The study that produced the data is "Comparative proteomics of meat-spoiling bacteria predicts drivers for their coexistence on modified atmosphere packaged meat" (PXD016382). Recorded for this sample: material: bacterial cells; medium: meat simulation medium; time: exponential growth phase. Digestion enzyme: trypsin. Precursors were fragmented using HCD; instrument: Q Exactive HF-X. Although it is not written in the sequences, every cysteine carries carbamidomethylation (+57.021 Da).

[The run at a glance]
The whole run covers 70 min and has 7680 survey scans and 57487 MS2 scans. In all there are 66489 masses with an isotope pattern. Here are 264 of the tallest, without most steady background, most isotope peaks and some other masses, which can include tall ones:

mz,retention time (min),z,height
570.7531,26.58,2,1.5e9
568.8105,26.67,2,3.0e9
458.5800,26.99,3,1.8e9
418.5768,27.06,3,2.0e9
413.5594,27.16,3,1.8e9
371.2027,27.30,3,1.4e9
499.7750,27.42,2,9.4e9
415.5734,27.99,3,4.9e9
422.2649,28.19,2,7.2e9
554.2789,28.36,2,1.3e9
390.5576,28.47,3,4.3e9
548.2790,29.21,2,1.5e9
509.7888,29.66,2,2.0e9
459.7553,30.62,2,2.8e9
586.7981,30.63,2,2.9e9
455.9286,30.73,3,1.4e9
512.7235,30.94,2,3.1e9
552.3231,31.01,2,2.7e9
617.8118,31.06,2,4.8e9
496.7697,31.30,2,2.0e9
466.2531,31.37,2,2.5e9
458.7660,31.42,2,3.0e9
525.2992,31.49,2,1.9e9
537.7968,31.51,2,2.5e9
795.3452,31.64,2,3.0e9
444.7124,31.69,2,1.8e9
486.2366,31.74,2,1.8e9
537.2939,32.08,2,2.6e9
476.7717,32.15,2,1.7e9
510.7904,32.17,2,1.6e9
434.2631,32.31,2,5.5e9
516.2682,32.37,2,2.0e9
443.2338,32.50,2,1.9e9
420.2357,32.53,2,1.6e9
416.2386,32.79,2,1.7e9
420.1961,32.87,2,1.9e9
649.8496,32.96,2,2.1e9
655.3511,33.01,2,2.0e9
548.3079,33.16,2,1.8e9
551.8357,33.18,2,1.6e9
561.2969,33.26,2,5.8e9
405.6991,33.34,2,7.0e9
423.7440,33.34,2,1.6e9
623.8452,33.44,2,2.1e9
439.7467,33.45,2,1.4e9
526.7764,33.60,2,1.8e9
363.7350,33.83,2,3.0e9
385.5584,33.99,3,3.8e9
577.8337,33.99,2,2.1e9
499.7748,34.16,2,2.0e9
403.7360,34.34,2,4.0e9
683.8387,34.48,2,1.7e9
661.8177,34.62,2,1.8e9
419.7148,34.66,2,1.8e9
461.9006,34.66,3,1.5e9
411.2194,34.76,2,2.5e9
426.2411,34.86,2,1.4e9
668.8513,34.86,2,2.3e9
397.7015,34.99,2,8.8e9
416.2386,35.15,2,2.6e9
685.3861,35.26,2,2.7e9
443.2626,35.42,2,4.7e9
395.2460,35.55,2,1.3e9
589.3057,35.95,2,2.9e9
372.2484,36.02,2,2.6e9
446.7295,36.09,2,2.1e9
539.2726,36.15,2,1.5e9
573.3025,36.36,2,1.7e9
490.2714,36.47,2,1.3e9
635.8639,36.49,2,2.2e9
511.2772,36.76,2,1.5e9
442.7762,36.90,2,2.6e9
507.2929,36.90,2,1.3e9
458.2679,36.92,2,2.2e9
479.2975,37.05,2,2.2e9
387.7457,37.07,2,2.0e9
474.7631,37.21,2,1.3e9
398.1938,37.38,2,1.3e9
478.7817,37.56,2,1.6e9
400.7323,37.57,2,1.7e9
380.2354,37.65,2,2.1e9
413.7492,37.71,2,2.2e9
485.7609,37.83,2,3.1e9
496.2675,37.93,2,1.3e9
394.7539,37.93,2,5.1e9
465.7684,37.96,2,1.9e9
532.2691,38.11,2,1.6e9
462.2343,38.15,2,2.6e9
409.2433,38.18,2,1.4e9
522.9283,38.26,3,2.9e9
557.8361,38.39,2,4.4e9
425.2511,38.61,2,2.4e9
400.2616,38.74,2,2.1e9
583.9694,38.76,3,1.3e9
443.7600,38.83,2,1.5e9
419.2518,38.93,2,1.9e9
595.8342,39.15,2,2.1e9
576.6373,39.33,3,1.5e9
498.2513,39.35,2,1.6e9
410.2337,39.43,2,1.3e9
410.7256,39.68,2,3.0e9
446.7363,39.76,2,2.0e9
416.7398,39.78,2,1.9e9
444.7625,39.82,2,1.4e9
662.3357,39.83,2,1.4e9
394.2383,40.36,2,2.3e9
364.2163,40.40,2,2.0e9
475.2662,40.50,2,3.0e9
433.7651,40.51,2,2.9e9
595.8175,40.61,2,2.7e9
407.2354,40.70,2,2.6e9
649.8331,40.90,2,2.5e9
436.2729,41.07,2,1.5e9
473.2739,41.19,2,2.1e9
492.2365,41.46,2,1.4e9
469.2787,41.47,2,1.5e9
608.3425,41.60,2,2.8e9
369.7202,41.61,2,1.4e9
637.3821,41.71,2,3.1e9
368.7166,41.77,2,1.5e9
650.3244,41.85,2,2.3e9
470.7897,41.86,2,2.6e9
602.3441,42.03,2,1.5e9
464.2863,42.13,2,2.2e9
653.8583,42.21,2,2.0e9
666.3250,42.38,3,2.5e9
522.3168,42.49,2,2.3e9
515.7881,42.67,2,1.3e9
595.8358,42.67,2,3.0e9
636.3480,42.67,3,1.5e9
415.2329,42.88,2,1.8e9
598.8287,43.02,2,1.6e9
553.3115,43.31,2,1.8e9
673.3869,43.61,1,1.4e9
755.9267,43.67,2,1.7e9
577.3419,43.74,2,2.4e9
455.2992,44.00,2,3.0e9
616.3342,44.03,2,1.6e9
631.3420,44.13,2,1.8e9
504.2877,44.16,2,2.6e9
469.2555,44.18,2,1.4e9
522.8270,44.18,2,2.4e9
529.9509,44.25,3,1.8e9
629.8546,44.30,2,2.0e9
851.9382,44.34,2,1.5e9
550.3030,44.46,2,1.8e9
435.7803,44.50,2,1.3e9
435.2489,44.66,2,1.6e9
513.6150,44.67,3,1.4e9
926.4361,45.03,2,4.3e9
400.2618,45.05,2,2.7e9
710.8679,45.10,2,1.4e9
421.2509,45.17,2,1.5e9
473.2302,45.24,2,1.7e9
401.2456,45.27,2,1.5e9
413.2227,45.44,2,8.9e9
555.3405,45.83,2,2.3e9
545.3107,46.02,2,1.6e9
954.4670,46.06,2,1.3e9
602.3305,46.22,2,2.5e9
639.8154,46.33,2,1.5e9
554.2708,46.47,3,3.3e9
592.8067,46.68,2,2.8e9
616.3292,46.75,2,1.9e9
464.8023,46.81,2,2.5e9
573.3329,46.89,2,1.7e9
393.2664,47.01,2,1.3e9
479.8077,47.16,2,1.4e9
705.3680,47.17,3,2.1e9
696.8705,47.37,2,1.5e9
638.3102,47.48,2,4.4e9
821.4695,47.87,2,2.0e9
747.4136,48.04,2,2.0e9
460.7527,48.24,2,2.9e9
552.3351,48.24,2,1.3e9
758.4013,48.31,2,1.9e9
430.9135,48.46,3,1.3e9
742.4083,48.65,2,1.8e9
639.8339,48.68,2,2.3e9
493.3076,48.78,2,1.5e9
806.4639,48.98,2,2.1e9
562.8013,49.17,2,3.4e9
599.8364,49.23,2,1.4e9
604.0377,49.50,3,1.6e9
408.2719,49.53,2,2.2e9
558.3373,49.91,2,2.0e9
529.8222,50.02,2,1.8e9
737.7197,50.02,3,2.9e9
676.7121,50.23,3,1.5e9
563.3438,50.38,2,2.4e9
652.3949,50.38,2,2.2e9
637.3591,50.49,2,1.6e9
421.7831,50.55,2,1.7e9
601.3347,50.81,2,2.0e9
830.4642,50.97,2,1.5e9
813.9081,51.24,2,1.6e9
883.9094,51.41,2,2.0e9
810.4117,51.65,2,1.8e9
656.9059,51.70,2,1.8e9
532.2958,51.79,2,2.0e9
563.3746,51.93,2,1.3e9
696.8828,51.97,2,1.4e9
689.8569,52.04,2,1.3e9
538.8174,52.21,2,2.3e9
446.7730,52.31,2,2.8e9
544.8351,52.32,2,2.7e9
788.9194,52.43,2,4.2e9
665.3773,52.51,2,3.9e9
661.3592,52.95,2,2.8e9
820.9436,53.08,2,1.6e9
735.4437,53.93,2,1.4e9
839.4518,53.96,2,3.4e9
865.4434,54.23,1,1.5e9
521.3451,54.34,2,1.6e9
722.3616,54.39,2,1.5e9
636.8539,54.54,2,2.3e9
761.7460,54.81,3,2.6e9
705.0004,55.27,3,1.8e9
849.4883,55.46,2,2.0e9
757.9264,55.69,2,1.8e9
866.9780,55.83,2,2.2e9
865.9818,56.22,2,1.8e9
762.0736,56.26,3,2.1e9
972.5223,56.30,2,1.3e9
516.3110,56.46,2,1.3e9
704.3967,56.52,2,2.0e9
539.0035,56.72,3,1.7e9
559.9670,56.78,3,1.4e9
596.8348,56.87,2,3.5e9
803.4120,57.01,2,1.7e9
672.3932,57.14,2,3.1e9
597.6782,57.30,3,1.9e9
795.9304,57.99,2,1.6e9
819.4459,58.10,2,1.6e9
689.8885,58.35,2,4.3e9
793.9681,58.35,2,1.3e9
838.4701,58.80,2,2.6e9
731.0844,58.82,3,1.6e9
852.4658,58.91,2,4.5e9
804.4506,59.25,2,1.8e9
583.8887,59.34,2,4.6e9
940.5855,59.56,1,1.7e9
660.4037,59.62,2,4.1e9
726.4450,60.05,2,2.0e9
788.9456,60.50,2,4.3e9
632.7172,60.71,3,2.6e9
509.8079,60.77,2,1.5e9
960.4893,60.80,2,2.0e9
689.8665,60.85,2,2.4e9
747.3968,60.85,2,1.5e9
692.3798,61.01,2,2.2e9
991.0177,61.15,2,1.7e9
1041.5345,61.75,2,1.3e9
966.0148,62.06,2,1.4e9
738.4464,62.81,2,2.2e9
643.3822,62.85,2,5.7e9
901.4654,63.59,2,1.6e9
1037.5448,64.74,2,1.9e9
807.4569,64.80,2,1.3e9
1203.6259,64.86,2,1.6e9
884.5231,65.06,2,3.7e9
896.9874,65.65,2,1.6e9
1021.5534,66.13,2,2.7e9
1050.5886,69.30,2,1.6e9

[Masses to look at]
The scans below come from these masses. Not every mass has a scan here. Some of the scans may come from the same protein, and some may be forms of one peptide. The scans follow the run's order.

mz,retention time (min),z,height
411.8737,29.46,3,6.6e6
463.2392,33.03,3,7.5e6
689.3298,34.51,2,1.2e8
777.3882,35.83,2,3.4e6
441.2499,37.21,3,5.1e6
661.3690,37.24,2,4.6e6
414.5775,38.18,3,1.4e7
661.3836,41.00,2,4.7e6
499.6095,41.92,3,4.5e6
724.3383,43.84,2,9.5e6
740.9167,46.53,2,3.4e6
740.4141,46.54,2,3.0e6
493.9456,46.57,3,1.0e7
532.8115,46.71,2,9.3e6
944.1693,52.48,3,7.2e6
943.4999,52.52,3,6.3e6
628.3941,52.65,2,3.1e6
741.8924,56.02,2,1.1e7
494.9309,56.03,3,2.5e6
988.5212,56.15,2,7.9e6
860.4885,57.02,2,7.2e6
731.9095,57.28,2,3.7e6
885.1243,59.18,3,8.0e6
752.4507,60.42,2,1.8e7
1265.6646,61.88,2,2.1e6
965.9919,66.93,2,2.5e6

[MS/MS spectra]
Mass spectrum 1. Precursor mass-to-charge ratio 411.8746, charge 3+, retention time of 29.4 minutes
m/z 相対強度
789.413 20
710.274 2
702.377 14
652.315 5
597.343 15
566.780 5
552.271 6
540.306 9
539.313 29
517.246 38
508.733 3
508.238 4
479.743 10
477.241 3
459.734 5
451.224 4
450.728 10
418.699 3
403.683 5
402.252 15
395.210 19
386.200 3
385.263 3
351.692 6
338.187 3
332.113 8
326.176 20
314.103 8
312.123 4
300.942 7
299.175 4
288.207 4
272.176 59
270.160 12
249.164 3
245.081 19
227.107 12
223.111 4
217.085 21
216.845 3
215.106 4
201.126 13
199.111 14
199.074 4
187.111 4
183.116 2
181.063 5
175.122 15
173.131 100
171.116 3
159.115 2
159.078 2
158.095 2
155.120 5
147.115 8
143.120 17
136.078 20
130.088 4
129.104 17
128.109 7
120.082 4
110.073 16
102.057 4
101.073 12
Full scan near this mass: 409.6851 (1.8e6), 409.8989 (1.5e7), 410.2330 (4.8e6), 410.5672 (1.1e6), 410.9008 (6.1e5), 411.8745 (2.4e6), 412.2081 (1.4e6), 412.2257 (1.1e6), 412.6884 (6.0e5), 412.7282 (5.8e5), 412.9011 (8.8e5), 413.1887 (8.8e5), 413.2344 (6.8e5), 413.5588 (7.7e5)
Sequences that fit:
#1 TVDESYHNLR 0.99
Annotated peaks: immonium E 102.06 | immonium H 110.07 | immonium Y 136.08 | y1-NH3 158.10 | a2 173.13 | y1 175.12 | b2-H2O 183.12 | int(VD-CO) 187.11 | int(ES-H2O) 199.07 | b2 201.13 | int(VD) 215.11 | int(ES) 217.09 | int(DE) 245.08 | y4^2 270.16 | y2 288.21 | int(DES-H2O) 314.10 | int(DES) 332.11 | y5^2 351.69 | y6-H2O^2 386.20 | y6^2 395.21 | y3 402.25 | y7-H2O^2 450.73 | y7^2 459.73 | y8-H2O^2 508.24 | y8-NH3^2 508.73 | y8^2 517.25 | y4 539.31 | y9^2 566.78 | y5 702.38 | y6 789.41

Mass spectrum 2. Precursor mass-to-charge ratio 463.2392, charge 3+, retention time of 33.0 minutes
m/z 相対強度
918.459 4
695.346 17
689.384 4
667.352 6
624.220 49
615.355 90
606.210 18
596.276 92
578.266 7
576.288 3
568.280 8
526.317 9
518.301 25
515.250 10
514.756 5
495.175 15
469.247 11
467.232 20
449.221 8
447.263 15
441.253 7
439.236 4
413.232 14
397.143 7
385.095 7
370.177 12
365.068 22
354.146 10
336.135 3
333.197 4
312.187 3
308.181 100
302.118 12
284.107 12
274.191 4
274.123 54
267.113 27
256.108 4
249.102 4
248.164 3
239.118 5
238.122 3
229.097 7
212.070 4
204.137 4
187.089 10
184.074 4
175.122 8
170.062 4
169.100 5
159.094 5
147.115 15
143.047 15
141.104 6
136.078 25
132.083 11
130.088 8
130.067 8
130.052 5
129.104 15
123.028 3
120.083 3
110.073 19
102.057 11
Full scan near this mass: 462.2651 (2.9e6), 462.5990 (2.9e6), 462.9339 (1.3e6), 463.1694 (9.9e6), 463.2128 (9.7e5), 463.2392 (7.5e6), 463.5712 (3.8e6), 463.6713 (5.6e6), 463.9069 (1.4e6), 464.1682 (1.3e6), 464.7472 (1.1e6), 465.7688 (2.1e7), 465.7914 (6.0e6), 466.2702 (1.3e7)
Sequences that fit:
#1 NNIQNDYLTHR 0.90
Annotated peaks: immonium H 110.07 | immonium Y 136.08 | y1 175.12 | b2-NH3 212.07 | b2 229.10 | y2 312.19 | y3 413.23 | y8-H2O^2 514.76 | y8-NH3^2 515.25 | y4 526.32 | y5 689.38 | y7 918.46

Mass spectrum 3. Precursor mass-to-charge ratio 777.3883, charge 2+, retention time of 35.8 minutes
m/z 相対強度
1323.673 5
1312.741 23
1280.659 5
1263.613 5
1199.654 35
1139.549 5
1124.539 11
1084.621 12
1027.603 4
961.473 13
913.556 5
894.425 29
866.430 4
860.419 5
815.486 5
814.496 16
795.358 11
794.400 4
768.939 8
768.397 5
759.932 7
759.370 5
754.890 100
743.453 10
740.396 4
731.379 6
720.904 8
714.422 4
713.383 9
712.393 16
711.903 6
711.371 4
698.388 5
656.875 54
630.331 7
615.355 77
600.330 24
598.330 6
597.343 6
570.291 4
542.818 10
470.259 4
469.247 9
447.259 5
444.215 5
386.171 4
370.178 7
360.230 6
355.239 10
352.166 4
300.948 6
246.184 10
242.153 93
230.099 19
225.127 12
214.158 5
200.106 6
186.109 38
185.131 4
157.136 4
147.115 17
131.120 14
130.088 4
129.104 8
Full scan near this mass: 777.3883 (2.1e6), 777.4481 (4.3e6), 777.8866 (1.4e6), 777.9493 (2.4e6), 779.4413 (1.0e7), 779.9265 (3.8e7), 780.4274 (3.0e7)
Sequences that fit:
#1 ALSSAYTETPEAASR 0.75
Annotated peaks: a2 157.14 | b2 185.13 | y6 630.33 | y7 731.38 | y8 860.42 | y9 961.47 | y10 1124.54

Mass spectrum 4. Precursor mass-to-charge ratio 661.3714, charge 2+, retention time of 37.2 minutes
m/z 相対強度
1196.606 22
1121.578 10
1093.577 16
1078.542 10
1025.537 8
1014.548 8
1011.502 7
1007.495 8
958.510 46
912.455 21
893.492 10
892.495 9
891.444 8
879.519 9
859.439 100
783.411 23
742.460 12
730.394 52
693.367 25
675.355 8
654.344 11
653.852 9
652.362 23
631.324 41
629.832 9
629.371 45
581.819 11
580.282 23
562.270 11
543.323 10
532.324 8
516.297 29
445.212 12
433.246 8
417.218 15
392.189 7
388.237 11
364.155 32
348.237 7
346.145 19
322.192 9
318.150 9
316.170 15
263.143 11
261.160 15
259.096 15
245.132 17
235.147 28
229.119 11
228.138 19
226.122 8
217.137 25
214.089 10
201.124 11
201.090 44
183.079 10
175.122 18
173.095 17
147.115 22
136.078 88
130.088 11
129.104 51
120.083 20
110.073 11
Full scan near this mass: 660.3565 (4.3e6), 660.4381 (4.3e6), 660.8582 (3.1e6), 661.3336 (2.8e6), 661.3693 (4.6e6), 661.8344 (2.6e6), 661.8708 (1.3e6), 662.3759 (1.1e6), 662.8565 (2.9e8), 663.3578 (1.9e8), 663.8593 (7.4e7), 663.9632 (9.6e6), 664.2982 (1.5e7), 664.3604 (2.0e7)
Sequences that fit:
#1 EELAHIPVTANK 0.99
Annotated peaks: immonium H 110.07 | y1-H2O 129.10 | y1-NH3 130.09 | y1 147.12 | b2 259.10 | y2 261.16 | y4 433.25 | y10^2 532.32 | b5-H2O 562.27 | b5 580.28 | y6 629.37 | precursor-H2O^2 652.36 | b6-H2O 675.36 | b6 693.37 | y7 742.46 | y8 879.52

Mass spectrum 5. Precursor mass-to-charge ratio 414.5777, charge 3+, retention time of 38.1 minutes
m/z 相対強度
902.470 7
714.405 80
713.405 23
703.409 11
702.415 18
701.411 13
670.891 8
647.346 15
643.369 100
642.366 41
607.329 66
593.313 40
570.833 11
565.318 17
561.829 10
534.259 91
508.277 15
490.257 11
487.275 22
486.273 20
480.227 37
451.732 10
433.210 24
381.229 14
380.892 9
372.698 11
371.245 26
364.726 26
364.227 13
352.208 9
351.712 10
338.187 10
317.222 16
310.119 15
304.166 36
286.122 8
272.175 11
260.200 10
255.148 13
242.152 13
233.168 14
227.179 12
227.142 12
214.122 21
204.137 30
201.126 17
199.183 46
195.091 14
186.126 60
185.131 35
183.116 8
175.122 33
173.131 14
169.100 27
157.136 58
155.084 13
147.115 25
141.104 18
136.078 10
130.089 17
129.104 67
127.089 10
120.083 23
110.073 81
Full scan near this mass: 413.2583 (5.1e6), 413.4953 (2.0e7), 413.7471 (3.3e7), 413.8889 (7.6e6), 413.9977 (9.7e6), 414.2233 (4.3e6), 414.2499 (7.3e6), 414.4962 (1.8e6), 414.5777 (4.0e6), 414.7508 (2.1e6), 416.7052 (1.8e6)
Sequences that fit:
#1 LLISAHPTYAR 0.99
Annotated peaks: immonium H 110.07 | immonium Y 136.08 | y1 175.12 | a2 199.18 | b2 227.18 | y5^2 304.17 | y6^2 372.70 | y8^2 451.73 | y9^2 508.28 | y5 607.33
Likely co-fragmented peptide: IAGVDVPR, charge 2, m/z 413.75; its peaks: b2 185.13 | b3 242.15 | y2 272.18 | y3 371.25 | y4 486.27 | y6 642.37 | y7 713.41

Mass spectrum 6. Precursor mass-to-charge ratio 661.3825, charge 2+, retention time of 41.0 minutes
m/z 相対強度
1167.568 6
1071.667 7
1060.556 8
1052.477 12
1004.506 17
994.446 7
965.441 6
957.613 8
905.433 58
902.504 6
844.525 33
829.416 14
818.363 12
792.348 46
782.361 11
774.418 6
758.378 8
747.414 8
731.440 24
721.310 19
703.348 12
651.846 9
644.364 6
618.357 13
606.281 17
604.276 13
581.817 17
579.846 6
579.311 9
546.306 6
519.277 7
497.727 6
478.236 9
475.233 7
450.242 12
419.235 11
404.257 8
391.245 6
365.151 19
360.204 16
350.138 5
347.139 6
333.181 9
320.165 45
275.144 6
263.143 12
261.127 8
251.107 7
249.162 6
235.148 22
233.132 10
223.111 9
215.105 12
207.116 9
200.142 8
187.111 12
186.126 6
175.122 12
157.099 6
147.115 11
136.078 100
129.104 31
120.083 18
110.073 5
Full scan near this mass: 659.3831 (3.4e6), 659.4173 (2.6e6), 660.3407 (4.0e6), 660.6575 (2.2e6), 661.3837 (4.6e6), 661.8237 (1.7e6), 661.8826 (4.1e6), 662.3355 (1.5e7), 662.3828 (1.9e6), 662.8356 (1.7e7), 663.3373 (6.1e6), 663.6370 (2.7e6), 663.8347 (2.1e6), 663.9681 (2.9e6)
Sequences that fit:
#1 YSNILLVDKEK 0.99
Annotated peaks: y1-H2O 129.10 | immonium Y 136.08 | y1 147.12 | a2 223.11 | b2 251.11 | b3-H2O 347.14 | b3 365.15 | y3 404.26 | a4 450.24 | b4 478.24 | y4 519.28 | y10^2 579.85 | y5 618.36 | y6 731.44 | y7 844.53 | y8 957.61 | y9 1071.67
Likely co-fragmented peptide: GVYVLADSGEGEK, charge 2, m/z 662.34; its peaks: b2 157.10 | b3 320.17 | y3 333.18 | b4 419.24 | y6 606.28 | y7 721.31 | y8 792.35 | y9 905.43 | y10 1004.51 | y11 1167.57

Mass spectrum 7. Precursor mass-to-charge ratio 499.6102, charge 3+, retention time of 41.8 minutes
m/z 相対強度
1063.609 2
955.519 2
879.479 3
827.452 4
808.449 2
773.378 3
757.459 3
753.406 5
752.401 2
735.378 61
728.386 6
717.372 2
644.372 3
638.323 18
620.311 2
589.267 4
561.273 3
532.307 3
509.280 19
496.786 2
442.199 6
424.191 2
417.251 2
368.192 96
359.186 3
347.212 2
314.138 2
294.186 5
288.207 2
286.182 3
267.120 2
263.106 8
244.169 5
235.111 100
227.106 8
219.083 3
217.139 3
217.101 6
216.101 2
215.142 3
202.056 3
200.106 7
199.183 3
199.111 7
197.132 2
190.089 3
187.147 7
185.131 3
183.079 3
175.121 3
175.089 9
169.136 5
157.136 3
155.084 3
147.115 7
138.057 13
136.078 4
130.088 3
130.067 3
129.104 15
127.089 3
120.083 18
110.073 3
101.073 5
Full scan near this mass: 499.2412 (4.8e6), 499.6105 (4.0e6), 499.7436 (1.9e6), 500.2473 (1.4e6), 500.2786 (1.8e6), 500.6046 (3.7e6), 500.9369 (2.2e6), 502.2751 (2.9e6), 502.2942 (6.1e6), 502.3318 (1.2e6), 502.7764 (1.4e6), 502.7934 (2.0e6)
Sequences that fit:
#1 AM[+15.9949]TLALADAHLQPK selected as M+1 0.90
Annotated peaks: immonium Q 101.07 | immonium H 110.07 | y1-H2O 129.10 | y1-NH3 130.09 | y1 147.12 | b2-CH4SO 155.08 | b2 219.08 | y2 244.17 | y6^2 347.21 | y9^2 496.79 | y10^2 532.31 | y7 808.45 | y8 879.48 | y10 1063.61

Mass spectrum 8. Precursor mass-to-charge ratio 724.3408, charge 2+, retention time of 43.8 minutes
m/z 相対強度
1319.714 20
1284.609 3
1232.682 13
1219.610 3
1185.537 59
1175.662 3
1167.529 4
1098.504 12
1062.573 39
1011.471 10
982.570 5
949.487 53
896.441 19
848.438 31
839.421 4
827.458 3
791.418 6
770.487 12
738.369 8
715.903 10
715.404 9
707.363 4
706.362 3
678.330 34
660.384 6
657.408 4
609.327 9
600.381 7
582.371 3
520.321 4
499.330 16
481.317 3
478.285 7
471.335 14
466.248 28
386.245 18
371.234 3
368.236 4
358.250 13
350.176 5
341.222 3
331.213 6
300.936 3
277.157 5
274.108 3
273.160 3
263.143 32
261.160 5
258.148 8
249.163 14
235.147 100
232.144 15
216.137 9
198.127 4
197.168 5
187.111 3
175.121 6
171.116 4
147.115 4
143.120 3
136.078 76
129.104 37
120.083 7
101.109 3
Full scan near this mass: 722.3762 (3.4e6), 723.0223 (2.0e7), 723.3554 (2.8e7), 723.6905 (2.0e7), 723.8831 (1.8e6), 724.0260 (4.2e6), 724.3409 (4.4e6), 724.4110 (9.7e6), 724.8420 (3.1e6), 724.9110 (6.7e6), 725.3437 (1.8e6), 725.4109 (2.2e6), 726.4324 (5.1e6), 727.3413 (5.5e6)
Sequences that fit:
#1 YVSSDGTEMFVGR 0.99
Annotated peaks: immonium F 120.08 | immonium Y 136.08 | y1 175.12 | int(VS) 187.11 | y2 232.14 | a2 235.15 | b2 263.14 | int(DGT) 274.11 | y3 331.21 | b3 350.18 | y4 478.29 | y5 609.33 | y6 738.37 | y7 839.42 | y8 896.44 | y9 1011.47 | y10 1098.50 | y11-H2O 1167.53 | y11 1185.54 | y12 1284.61

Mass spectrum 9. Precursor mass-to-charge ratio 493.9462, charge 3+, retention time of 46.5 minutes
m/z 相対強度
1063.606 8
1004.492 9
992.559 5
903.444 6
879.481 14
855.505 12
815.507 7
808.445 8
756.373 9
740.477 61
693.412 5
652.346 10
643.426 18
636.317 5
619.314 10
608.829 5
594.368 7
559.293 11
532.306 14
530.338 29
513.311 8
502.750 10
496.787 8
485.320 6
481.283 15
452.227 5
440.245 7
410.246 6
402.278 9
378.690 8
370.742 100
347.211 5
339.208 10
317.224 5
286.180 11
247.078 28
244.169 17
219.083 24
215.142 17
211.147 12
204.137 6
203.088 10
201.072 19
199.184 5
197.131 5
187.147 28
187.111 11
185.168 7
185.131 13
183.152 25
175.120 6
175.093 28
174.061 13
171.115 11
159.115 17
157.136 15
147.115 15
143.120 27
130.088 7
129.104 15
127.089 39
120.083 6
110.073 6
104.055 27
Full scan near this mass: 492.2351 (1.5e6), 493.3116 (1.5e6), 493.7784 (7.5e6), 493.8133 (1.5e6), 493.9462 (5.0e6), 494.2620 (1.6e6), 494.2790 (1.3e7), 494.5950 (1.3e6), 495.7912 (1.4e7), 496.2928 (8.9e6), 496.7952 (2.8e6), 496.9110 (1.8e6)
Sequences that fit:
#1 AMTLALADAHLQPK 0.99
Annotated peaks: immonium M 104.06 | immonium H 110.07 | y1-H2O 129.10 | y1-NH3 130.09 | y1 147.12 | a2 175.09 | b2 203.09 | y2 244.17 | y6^2 347.21 | y8^2 440.25 | y4 485.32 | y9^2 496.79 | y10^2 532.31 | y6 693.41 | y7 808.45 | y8 879.48 | y9 992.56 | y10 1063.61
Likely co-fragmented peptide: MDPIQAALK, charge 2, m/z 493.78; its peaks: b2 247.08 | y4 402.28 | y5 530.34 | y6 643.43 | y7 740.48 | y8 855.51

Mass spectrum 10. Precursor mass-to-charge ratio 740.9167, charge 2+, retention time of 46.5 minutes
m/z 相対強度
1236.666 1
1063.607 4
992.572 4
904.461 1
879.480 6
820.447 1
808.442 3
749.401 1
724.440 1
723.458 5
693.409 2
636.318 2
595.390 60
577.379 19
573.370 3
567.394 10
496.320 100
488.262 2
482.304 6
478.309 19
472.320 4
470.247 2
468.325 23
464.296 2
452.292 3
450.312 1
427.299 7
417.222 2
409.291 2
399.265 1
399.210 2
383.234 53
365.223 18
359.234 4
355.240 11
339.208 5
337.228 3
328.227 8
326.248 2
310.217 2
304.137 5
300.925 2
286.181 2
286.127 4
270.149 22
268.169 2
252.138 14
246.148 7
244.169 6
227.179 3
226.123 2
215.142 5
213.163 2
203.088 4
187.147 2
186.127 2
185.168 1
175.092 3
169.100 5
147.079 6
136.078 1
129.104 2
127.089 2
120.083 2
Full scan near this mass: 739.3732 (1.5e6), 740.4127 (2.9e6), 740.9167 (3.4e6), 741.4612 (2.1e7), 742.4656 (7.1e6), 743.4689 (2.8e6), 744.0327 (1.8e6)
Sequences that fit:
#1 AMTLALADAHLQPK selected as M+1 0.90
Annotated peaks: y1-H2O 129.10 | a2 175.09 | b2 203.09 | y2 244.17 | b3-H2O 286.13 | b3 304.14 | b4-H2O 399.21 | b4 417.22 | b5-H2O 470.25 | b5 488.26 | y6 693.41 | y7 808.44 | y8 879.48 | y9 992.57 | y10 1063.61 | b12 1236.67

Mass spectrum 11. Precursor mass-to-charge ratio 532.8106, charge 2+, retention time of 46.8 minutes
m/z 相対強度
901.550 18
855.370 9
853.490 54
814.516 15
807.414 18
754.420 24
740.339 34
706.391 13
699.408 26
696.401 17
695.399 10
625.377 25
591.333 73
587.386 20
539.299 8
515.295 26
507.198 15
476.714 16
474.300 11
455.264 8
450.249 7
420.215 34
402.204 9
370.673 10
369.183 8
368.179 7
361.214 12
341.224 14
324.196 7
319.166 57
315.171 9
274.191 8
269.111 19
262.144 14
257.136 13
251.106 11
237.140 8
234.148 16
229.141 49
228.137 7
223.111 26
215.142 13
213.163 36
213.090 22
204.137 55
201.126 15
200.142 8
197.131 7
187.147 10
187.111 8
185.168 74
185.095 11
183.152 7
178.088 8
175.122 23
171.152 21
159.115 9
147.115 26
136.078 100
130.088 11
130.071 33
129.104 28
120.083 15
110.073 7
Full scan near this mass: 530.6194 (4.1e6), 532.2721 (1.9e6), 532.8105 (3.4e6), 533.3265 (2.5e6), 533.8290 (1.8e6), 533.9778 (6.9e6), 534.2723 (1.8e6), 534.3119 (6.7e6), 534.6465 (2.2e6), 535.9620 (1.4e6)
Against scan 6, the neutral mass is about 257.14 Da lighter. Shared peaks include scan 6's b2 and y1. Shifted by that mass: that scan's y5 to 361.21 (y3 here), y6 to 474.30 (y4 here), y7 to 587.39 (y5 here), y9 to 814.52 (y7 here).
Sequences that fit:
#1 YSNILLVDK 0.99
Annotated peaks: y1-H2O 129.10 | y1-NH3 130.09 | immonium Y 136.08 | y1 147.12 | a2 223.11 | y4-NH3^2 229.14 | b2 251.11 | y2 262.14 | y3 361.21 | y4 474.30 | y5 587.39 | y7 814.52 | y8 901.55

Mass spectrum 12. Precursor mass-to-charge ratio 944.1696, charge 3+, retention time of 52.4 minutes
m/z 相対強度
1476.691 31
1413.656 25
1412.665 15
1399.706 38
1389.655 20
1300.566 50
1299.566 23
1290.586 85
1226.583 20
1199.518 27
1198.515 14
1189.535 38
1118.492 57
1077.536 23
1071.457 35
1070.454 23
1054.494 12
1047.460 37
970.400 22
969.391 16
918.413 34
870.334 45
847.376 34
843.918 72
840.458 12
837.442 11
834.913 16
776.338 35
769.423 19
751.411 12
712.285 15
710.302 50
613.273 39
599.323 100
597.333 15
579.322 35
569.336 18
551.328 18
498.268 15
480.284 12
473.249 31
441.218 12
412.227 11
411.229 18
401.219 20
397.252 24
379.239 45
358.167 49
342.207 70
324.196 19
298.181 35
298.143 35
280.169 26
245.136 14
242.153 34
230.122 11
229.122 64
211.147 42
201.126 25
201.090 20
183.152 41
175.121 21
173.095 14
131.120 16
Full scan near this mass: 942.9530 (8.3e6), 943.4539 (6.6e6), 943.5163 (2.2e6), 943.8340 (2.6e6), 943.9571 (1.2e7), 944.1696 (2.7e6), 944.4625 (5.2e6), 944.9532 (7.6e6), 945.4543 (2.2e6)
Sequences that fit:
#1 LQNSDAQTALIGGVINDPYSHSSITVK selected as M+2 0.45
Annotated peaks: b2 242.15 | y16^2 837.44 | y8-H2O 840.46

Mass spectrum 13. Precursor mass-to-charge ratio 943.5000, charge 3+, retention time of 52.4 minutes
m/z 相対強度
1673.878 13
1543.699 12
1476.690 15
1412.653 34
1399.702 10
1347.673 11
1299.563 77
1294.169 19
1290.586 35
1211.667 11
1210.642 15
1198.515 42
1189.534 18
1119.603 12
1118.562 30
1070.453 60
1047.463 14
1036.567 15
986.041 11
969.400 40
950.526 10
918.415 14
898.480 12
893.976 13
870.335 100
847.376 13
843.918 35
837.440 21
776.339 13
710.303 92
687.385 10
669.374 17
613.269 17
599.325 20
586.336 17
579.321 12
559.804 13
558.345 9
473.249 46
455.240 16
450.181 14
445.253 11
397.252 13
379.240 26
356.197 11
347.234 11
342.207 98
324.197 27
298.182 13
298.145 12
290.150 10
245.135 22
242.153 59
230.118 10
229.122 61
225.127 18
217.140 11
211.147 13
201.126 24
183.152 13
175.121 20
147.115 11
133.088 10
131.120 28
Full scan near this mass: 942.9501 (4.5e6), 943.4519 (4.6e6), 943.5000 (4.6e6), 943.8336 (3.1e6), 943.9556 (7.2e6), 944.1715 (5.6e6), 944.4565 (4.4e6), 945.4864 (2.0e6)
Sequences that fit:
#1 LQNSDAQTALIGGVINDPYSHSSITVK 0.90
Annotated peaks: y1 147.12 | b2-NH3 225.13 | b2 242.15 | y3 347.23 | b3 356.20 | y10^2 559.80 | y16^2 837.44 | y17^2 893.98 | y18^2 950.53 | y19^2 986.04 | y20^2 1036.57 | y25^2 1294.17 | y12 1347.67 | y16 1673.88
Likely co-fragmented peptide: EVLMLTQTVCPYCDR, charge 2, m/z 942.95; its peaks: y1 175.12 | b2 229.12 | y2 290.15 | b3 342.21 | y3 450.18 | b4 473.25 | b5 586.34 | b6 687.39 | y5 710.30 | y6 870.34 | y7 969.40 | y8 1070.45 | y9 1198.52 | y10 1299.56 | y11 1412.65 | y12 1543.70

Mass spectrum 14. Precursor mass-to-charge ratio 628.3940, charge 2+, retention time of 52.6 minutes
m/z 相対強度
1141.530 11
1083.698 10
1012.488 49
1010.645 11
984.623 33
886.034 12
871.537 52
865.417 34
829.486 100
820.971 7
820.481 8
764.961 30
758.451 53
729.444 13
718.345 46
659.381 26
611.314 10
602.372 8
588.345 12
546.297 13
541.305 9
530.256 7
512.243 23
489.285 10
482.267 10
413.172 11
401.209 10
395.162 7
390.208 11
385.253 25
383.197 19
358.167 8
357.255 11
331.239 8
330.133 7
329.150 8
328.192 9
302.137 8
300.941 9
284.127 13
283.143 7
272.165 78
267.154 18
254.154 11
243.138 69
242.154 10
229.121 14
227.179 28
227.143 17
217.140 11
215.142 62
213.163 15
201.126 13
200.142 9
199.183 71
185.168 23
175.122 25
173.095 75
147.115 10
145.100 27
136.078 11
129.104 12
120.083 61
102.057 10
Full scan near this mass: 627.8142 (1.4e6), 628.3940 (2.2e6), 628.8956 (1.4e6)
Sequences that fit:
#1 TAVIIVAEQIAK 0.99
Annotated peaks: immonium E 102.06 | y1-H2O 129.10 | a2 145.10 | y1 147.12 | b2 173.10 | y2-H2O 200.14 | y2-NH3 201.13 | b3-H2O 254.15 | b3 272.17 | int(AEQ) 329.15 | y3 331.24 | a4 357.26 | b4 385.25 | y5 588.35 | y6 659.38 | y7 758.45 | y8 871.54 | y9 984.62 | y10 1083.70
Likely co-fragmented peptide: IEFFGDEIER, charge 2, m/z 627.81; its peaks: y1 175.12 | b2 243.14 | b3 390.21 | y4 546.30 | y6 718.35 | y7 865.42 | y8 1012.49 | y9 1141.53

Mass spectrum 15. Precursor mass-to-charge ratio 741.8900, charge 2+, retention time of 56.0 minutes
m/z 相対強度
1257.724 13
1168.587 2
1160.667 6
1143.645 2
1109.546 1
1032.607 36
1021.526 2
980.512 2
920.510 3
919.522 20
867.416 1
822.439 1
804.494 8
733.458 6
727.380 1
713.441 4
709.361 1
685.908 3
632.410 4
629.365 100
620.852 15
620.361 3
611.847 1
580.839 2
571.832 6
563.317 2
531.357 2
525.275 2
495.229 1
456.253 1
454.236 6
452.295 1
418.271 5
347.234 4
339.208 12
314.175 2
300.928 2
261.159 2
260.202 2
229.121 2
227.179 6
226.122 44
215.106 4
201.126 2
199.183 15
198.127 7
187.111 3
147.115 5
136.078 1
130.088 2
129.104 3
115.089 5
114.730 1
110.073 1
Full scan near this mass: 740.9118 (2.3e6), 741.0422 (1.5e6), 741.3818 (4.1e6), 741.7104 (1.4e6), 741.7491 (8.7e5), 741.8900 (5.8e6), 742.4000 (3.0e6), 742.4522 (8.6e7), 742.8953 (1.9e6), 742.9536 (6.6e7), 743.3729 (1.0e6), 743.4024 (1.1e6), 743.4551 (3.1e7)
Sequences that fit:
#1 DIEHMLQLEINK 0.90
Annotated peaks: immonium H 110.07 | y1-H2O 129.10 | y1-NH3 130.09 | y1 147.12 | a2 201.13 | b2 229.12 | y2 261.16 | b4 495.23 | y9^2 563.32 | b7 867.42 | b9 1109.55
Likely co-fragmented peptide: LLPQLDATTIASIK, charge 2, m/z 742.45; its peaks: b2 227.18 | y2 260.20 | y3 347.23 | y4 418.27 | b4 452.30 | y5 531.36 | y6 632.41 | y7 733.46 | y8 804.49 | y9 919.52 | y10 1032.61 | y11 1160.67 | y12 1257.72

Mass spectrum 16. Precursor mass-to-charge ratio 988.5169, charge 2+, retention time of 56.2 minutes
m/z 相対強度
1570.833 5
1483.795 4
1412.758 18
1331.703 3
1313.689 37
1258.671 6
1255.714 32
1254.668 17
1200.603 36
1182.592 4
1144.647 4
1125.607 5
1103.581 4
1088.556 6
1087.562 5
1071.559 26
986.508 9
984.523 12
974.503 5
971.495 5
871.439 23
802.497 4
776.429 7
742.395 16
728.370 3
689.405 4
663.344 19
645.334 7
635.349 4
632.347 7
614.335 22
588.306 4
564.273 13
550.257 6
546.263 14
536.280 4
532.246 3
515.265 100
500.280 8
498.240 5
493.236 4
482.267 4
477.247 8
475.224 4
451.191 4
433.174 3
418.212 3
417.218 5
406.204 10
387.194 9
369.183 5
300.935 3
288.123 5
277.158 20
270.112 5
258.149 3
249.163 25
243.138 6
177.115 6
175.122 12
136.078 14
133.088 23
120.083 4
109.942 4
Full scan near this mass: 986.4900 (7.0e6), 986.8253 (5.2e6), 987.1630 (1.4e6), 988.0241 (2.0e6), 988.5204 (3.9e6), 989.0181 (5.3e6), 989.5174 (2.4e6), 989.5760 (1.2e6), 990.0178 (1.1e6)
Sequences that fit:
#1 YIESAVIESIEQVPNER 0.99
Annotated peaks: immonium Y 136.08 | y1 175.12 | int(IE) 243.14 | a2 249.16 | int(SAV) 258.15 | int(ESA-H2O) 270.11 | b2 277.16 | int(ESA) 288.12 | int(ESAV) 387.19 | b3 406.20 | y3 418.21 | b4-H2O 475.22 | b4 493.24 | y4-NH3 498.24 | y4 515.27 | y9^2 536.28 | b5-H2O 546.26 | b5 564.27 | y5 614.34 | a6 635.35 | b6-H2O 645.33 | b6 663.34 | y6 742.40 | b7 776.43 | y7 871.44 | b9-H2O 974.50 | y8 984.52 | y9 1071.56 | y10-H2O 1182.59 | y10 1200.60 | y11 1313.69 | y12 1412.76 | y13 1483.80 | y14 1570.83

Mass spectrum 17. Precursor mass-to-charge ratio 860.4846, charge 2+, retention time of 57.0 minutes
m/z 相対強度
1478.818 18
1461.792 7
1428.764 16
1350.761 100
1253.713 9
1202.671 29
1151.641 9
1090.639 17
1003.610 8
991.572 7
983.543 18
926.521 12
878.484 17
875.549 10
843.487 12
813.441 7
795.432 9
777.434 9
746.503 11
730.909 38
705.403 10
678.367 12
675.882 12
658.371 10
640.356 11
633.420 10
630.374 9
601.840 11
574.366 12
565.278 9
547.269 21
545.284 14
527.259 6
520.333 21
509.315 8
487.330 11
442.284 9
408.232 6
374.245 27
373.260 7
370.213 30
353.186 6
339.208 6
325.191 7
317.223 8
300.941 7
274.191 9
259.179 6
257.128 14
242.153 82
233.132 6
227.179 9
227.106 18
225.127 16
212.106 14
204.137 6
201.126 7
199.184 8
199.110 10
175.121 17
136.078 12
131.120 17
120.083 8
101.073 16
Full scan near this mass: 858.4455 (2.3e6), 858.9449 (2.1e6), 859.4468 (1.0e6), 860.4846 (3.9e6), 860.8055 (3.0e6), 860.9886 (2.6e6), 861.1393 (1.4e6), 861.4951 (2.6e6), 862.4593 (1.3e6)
Sequences that fit:
#1 IQQPYSQELIFVVR 0.99
Annotated peaks: immonium Q 101.07 | immonium F 120.08 | immonium Y 136.08 | y1 175.12 | int(LI-CO) 199.18 | b2-NH3 225.13 | int(LI) 227.18 | b2 242.15 | int(QQ) 257.13 | y2 274.19 | b3-NH3 353.19 | b3 370.21 | y3 373.26 | y4 520.33 | y5 633.42 | y11^2 675.88 | y12-H2O^2 730.91 | y6 746.50 | y13-NH3^2 795.43 | y7 875.55 | y8 1003.61 | y9 1090.64 | y10 1253.71 | y11 1350.76 | b12-H2O 1428.76 | y12-NH3 1461.79 | y12 1478.82

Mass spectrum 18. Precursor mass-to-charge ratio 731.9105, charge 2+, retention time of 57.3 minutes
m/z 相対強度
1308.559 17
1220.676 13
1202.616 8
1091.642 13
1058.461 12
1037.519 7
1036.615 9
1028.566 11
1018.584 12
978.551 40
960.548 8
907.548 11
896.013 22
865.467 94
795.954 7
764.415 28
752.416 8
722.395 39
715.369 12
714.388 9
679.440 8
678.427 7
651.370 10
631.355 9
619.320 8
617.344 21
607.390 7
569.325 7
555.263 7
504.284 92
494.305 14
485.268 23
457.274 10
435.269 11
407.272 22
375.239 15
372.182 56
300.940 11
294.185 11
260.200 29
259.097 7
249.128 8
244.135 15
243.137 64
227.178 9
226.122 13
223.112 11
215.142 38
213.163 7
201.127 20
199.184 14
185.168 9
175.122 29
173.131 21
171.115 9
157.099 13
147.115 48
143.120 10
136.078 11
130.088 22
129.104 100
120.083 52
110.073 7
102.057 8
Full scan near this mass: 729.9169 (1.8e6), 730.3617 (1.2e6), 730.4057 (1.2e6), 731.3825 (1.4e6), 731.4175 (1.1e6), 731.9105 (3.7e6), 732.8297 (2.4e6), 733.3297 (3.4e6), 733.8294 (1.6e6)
Sequences that fit:
#1 LEELITFINQSR 0.99
Annotated peaks: immonium E 102.06 | immonium F 120.08 | y1 175.12 | a2 215.14 | b2 243.14 | b3 372.18 | a4 457.27 | b4 485.27 | y5 617.34 | y6 764.42 | y7 865.47 | y8-H2O 960.55 | y8 978.55 | y9 1091.64 | y10 1220.68

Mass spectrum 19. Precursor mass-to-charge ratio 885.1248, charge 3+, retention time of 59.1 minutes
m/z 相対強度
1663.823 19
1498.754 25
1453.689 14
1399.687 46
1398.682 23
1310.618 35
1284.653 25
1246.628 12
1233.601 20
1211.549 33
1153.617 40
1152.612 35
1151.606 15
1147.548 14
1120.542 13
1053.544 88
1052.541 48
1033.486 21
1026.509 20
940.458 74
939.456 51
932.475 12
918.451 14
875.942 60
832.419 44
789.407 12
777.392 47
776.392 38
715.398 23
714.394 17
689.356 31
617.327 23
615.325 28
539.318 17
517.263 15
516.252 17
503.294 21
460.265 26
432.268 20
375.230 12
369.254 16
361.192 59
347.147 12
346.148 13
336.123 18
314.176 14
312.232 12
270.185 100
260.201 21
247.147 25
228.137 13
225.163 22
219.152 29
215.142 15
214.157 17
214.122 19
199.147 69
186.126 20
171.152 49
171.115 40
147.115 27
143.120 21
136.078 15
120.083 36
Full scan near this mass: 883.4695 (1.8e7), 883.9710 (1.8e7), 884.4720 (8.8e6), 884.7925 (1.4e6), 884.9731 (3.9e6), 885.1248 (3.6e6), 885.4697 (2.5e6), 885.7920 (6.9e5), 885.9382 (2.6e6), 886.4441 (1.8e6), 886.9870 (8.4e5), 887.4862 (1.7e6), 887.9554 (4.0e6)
Sequences that fit:
#1 VVITGMGMISPLGYTVDESYHNLR selected as M+1 0.90
Annotated peaks: immonium Y 136.08 | a2 171.15 | b2 199.15 | b3 312.23 | y4 539.32 | b8 789.41 | y14^2 832.42 | y15^2 875.94 | y7 918.45 | y16^2 932.48 | y18^2 1026.51 | y8 1033.49 | y20^2 1120.54 | y10 1233.60 | y12 1453.69 | y14 1663.82

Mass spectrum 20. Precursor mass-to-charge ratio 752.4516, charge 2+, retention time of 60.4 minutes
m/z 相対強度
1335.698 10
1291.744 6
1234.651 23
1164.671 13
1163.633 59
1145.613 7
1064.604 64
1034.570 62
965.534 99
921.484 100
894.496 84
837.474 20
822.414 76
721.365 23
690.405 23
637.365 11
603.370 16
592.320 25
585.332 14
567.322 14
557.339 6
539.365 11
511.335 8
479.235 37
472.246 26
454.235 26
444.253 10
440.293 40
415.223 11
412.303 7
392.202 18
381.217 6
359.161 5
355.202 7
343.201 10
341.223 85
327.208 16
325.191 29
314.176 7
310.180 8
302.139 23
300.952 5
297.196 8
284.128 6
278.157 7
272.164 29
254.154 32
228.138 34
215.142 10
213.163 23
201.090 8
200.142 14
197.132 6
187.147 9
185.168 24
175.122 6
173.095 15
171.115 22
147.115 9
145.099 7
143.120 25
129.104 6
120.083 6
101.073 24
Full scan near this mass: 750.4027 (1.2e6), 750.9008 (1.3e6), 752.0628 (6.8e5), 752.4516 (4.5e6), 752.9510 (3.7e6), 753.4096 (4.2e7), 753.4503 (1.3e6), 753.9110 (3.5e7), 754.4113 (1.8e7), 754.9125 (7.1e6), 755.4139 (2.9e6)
Sequences that fit:
#1 LVQVVAGFSPLFAR 0.99
Annotated peaks: immonium Q 101.07 | immonium F 120.08 | y1 175.12 | a2 185.17 | b2 213.16 | int(VAG) 228.14 | int(VQV) 327.21 | b3 341.22 | b4 440.29 | b5 539.37 | y5 603.37 | y12-H2O^2 637.37 | y6 690.41 | y7 837.47 | y8 894.50 | y9 965.53 | y10 1064.60 | y12 1291.74
Likely co-fragmented peptide: GLTAEIVTEISNMK, charge 2, m/z 753.41; its peaks: y1 147.12 | b2 171.12 | b3 272.16 | y2 278.16 | b4 343.20 | y3 392.20 | b5 472.25 | y4 479.24 | b6 585.33 | y5 592.32 | y6 721.37 | y7 822.41 | y8 921.48 | y9 1034.57 | y11 1234.65 | y12 1335.70

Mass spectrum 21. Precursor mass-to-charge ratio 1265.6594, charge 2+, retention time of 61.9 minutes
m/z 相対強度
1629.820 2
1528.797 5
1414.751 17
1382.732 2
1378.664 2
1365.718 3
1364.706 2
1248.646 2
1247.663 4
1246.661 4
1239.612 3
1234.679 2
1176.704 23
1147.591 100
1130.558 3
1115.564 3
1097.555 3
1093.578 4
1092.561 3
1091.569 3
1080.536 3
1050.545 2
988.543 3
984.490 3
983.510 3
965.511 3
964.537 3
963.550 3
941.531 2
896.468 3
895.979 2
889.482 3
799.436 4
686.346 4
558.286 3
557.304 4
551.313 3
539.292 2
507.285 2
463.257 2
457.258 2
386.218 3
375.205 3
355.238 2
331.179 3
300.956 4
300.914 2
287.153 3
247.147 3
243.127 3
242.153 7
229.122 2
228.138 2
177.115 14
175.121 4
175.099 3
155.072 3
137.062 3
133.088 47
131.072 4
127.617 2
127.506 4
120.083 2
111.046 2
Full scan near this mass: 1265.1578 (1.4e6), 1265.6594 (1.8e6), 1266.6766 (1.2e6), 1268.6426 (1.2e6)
Sequences that fit:
#1 IQISDLETTNPAVPPNFCMILR selected as M+1 0.90
Annotated peaks: immonium F 120.08 | y1 175.12 | int(DL) 229.12 | b2 242.15 | b3 355.24 | b5-H2O 539.29 | b5 557.30 | b7 799.44 | b9-H2O 983.51 | y8 1050.55 | b10-H2O 1097.56 | b10 1115.56 | y9-NH3 1130.56 | y9 1147.59 | y10 1246.66 | y10+i 1247.66 | b13-NH3 1365.72 | b13 1382.73 | y12 1414.75 | y13 1528.80

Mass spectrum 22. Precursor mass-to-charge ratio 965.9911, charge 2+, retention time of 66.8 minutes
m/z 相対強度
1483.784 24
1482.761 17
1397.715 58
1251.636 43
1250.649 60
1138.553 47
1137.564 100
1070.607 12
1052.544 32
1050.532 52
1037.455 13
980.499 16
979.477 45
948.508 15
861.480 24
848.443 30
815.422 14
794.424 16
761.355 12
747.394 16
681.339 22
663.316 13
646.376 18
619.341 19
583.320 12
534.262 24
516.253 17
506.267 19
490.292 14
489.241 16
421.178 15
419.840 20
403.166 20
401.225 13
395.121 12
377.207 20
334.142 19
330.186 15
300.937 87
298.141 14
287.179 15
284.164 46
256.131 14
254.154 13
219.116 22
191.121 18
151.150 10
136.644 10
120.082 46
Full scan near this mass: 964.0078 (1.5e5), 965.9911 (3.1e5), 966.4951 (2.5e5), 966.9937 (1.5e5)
Sequences that fit:
#1 AFDSLFLSAMTQELTEK 0.99
Annotated peaks: immonium F 120.08 | a2 191.12 | b2 219.12 | b3 334.14 | y3 377.21 | b4-H2O 403.17 | b4 421.18 | y4 490.29 | a5 506.27 | b5-H2O 516.25 | b5 534.26 | y5 619.34 | b6-H2O 663.32 | b6 681.34 | y6 747.39 | b7 794.42 | y7 848.44 | y8 979.48 | y9 1050.53 | y10 1137.56 | y11 1250.65 | y12 1397.72

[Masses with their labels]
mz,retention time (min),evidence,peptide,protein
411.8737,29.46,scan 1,TVDESYHNLR,fabF
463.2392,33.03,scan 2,NNIQNDYLTHR,fbnA
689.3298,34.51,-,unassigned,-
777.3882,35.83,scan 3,ALSSAYTETPEAASR (uncertain),"fabF, if the peptide is right"
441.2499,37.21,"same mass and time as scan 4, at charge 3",EELAHIPVTANK,fabF
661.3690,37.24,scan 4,EELAHIPVTANK,fabF
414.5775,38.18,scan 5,LLISAHPTYAR,fbnA
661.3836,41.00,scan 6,YSNILLVDKEK,fbnA
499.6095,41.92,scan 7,AM[+15.9949]TLALADAHLQPK selected as M+1,fabF
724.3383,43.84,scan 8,YVSSDGTEMFVGR,fbnA
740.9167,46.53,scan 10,AMTLALADAHLQPK selected as M+1,fabF
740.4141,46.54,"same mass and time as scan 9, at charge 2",AMTLALADAHLQPK,fabF
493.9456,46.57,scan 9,AMTLALADAHLQPK,fabF
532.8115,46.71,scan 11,YSNILLVDK,fbnA
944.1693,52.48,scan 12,LQNSDAQTALIGGVINDPYSHSSITVK selected as M+2 (only a guess),"fabF, if the peptide is right"
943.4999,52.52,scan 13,LQNSDAQTALIGGVINDPYSHSSITVK,fabF
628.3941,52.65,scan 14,TAVIIVAEQIAK,fbnA
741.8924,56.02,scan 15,DIEHMLQLEINK,fbnA
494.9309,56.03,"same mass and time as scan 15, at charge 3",DIEHMLQLEINK,fbnA
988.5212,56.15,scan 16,YIESAVIESIEQVPNER,fbnA
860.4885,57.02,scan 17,IQQPYSQELIFVVR,fbnA
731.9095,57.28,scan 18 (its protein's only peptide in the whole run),LEELITFINQSR,Glycerophosphoryl diester phosphodiesterase (A0A1D2LG44) (rests on one peptide)
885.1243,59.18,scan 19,VVITGMGMISPLGYTVDESYHNLR selected as M+1,fabF
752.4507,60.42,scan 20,LVQVVAGFSPLFAR,fbnA
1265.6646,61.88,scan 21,IQISDLETTNPAVPPNFCMILR selected as M+1,fbnA
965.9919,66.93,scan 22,AFDSLFLSAMTQELTEK,fbnA

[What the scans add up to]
- Scans 1, 4, 7, 9, 10, 13 and 19: 5 peptides of 3-oxoacyl-[acyl-carrier-protein] synthase 2 (fabF, A0A1D2LPD4). These scans cover residues 5-28, 37-63, 280-293 and 322-333 of its 410 residues. Scans 3 and 12 may belong here too.
- Scans 2, 5, 6, 8, 11, 14, 15, 16, 17, 20, 21 and 22: 12 peptides of Rqc2 homolog RqcH (fbnA, A0A1D2KVW8). These scans cover residues 2-18, 27-40, 48-80, 82-98, 126-136, 196-209, 290-301, 382-393 and 450-473 of its 567 residues.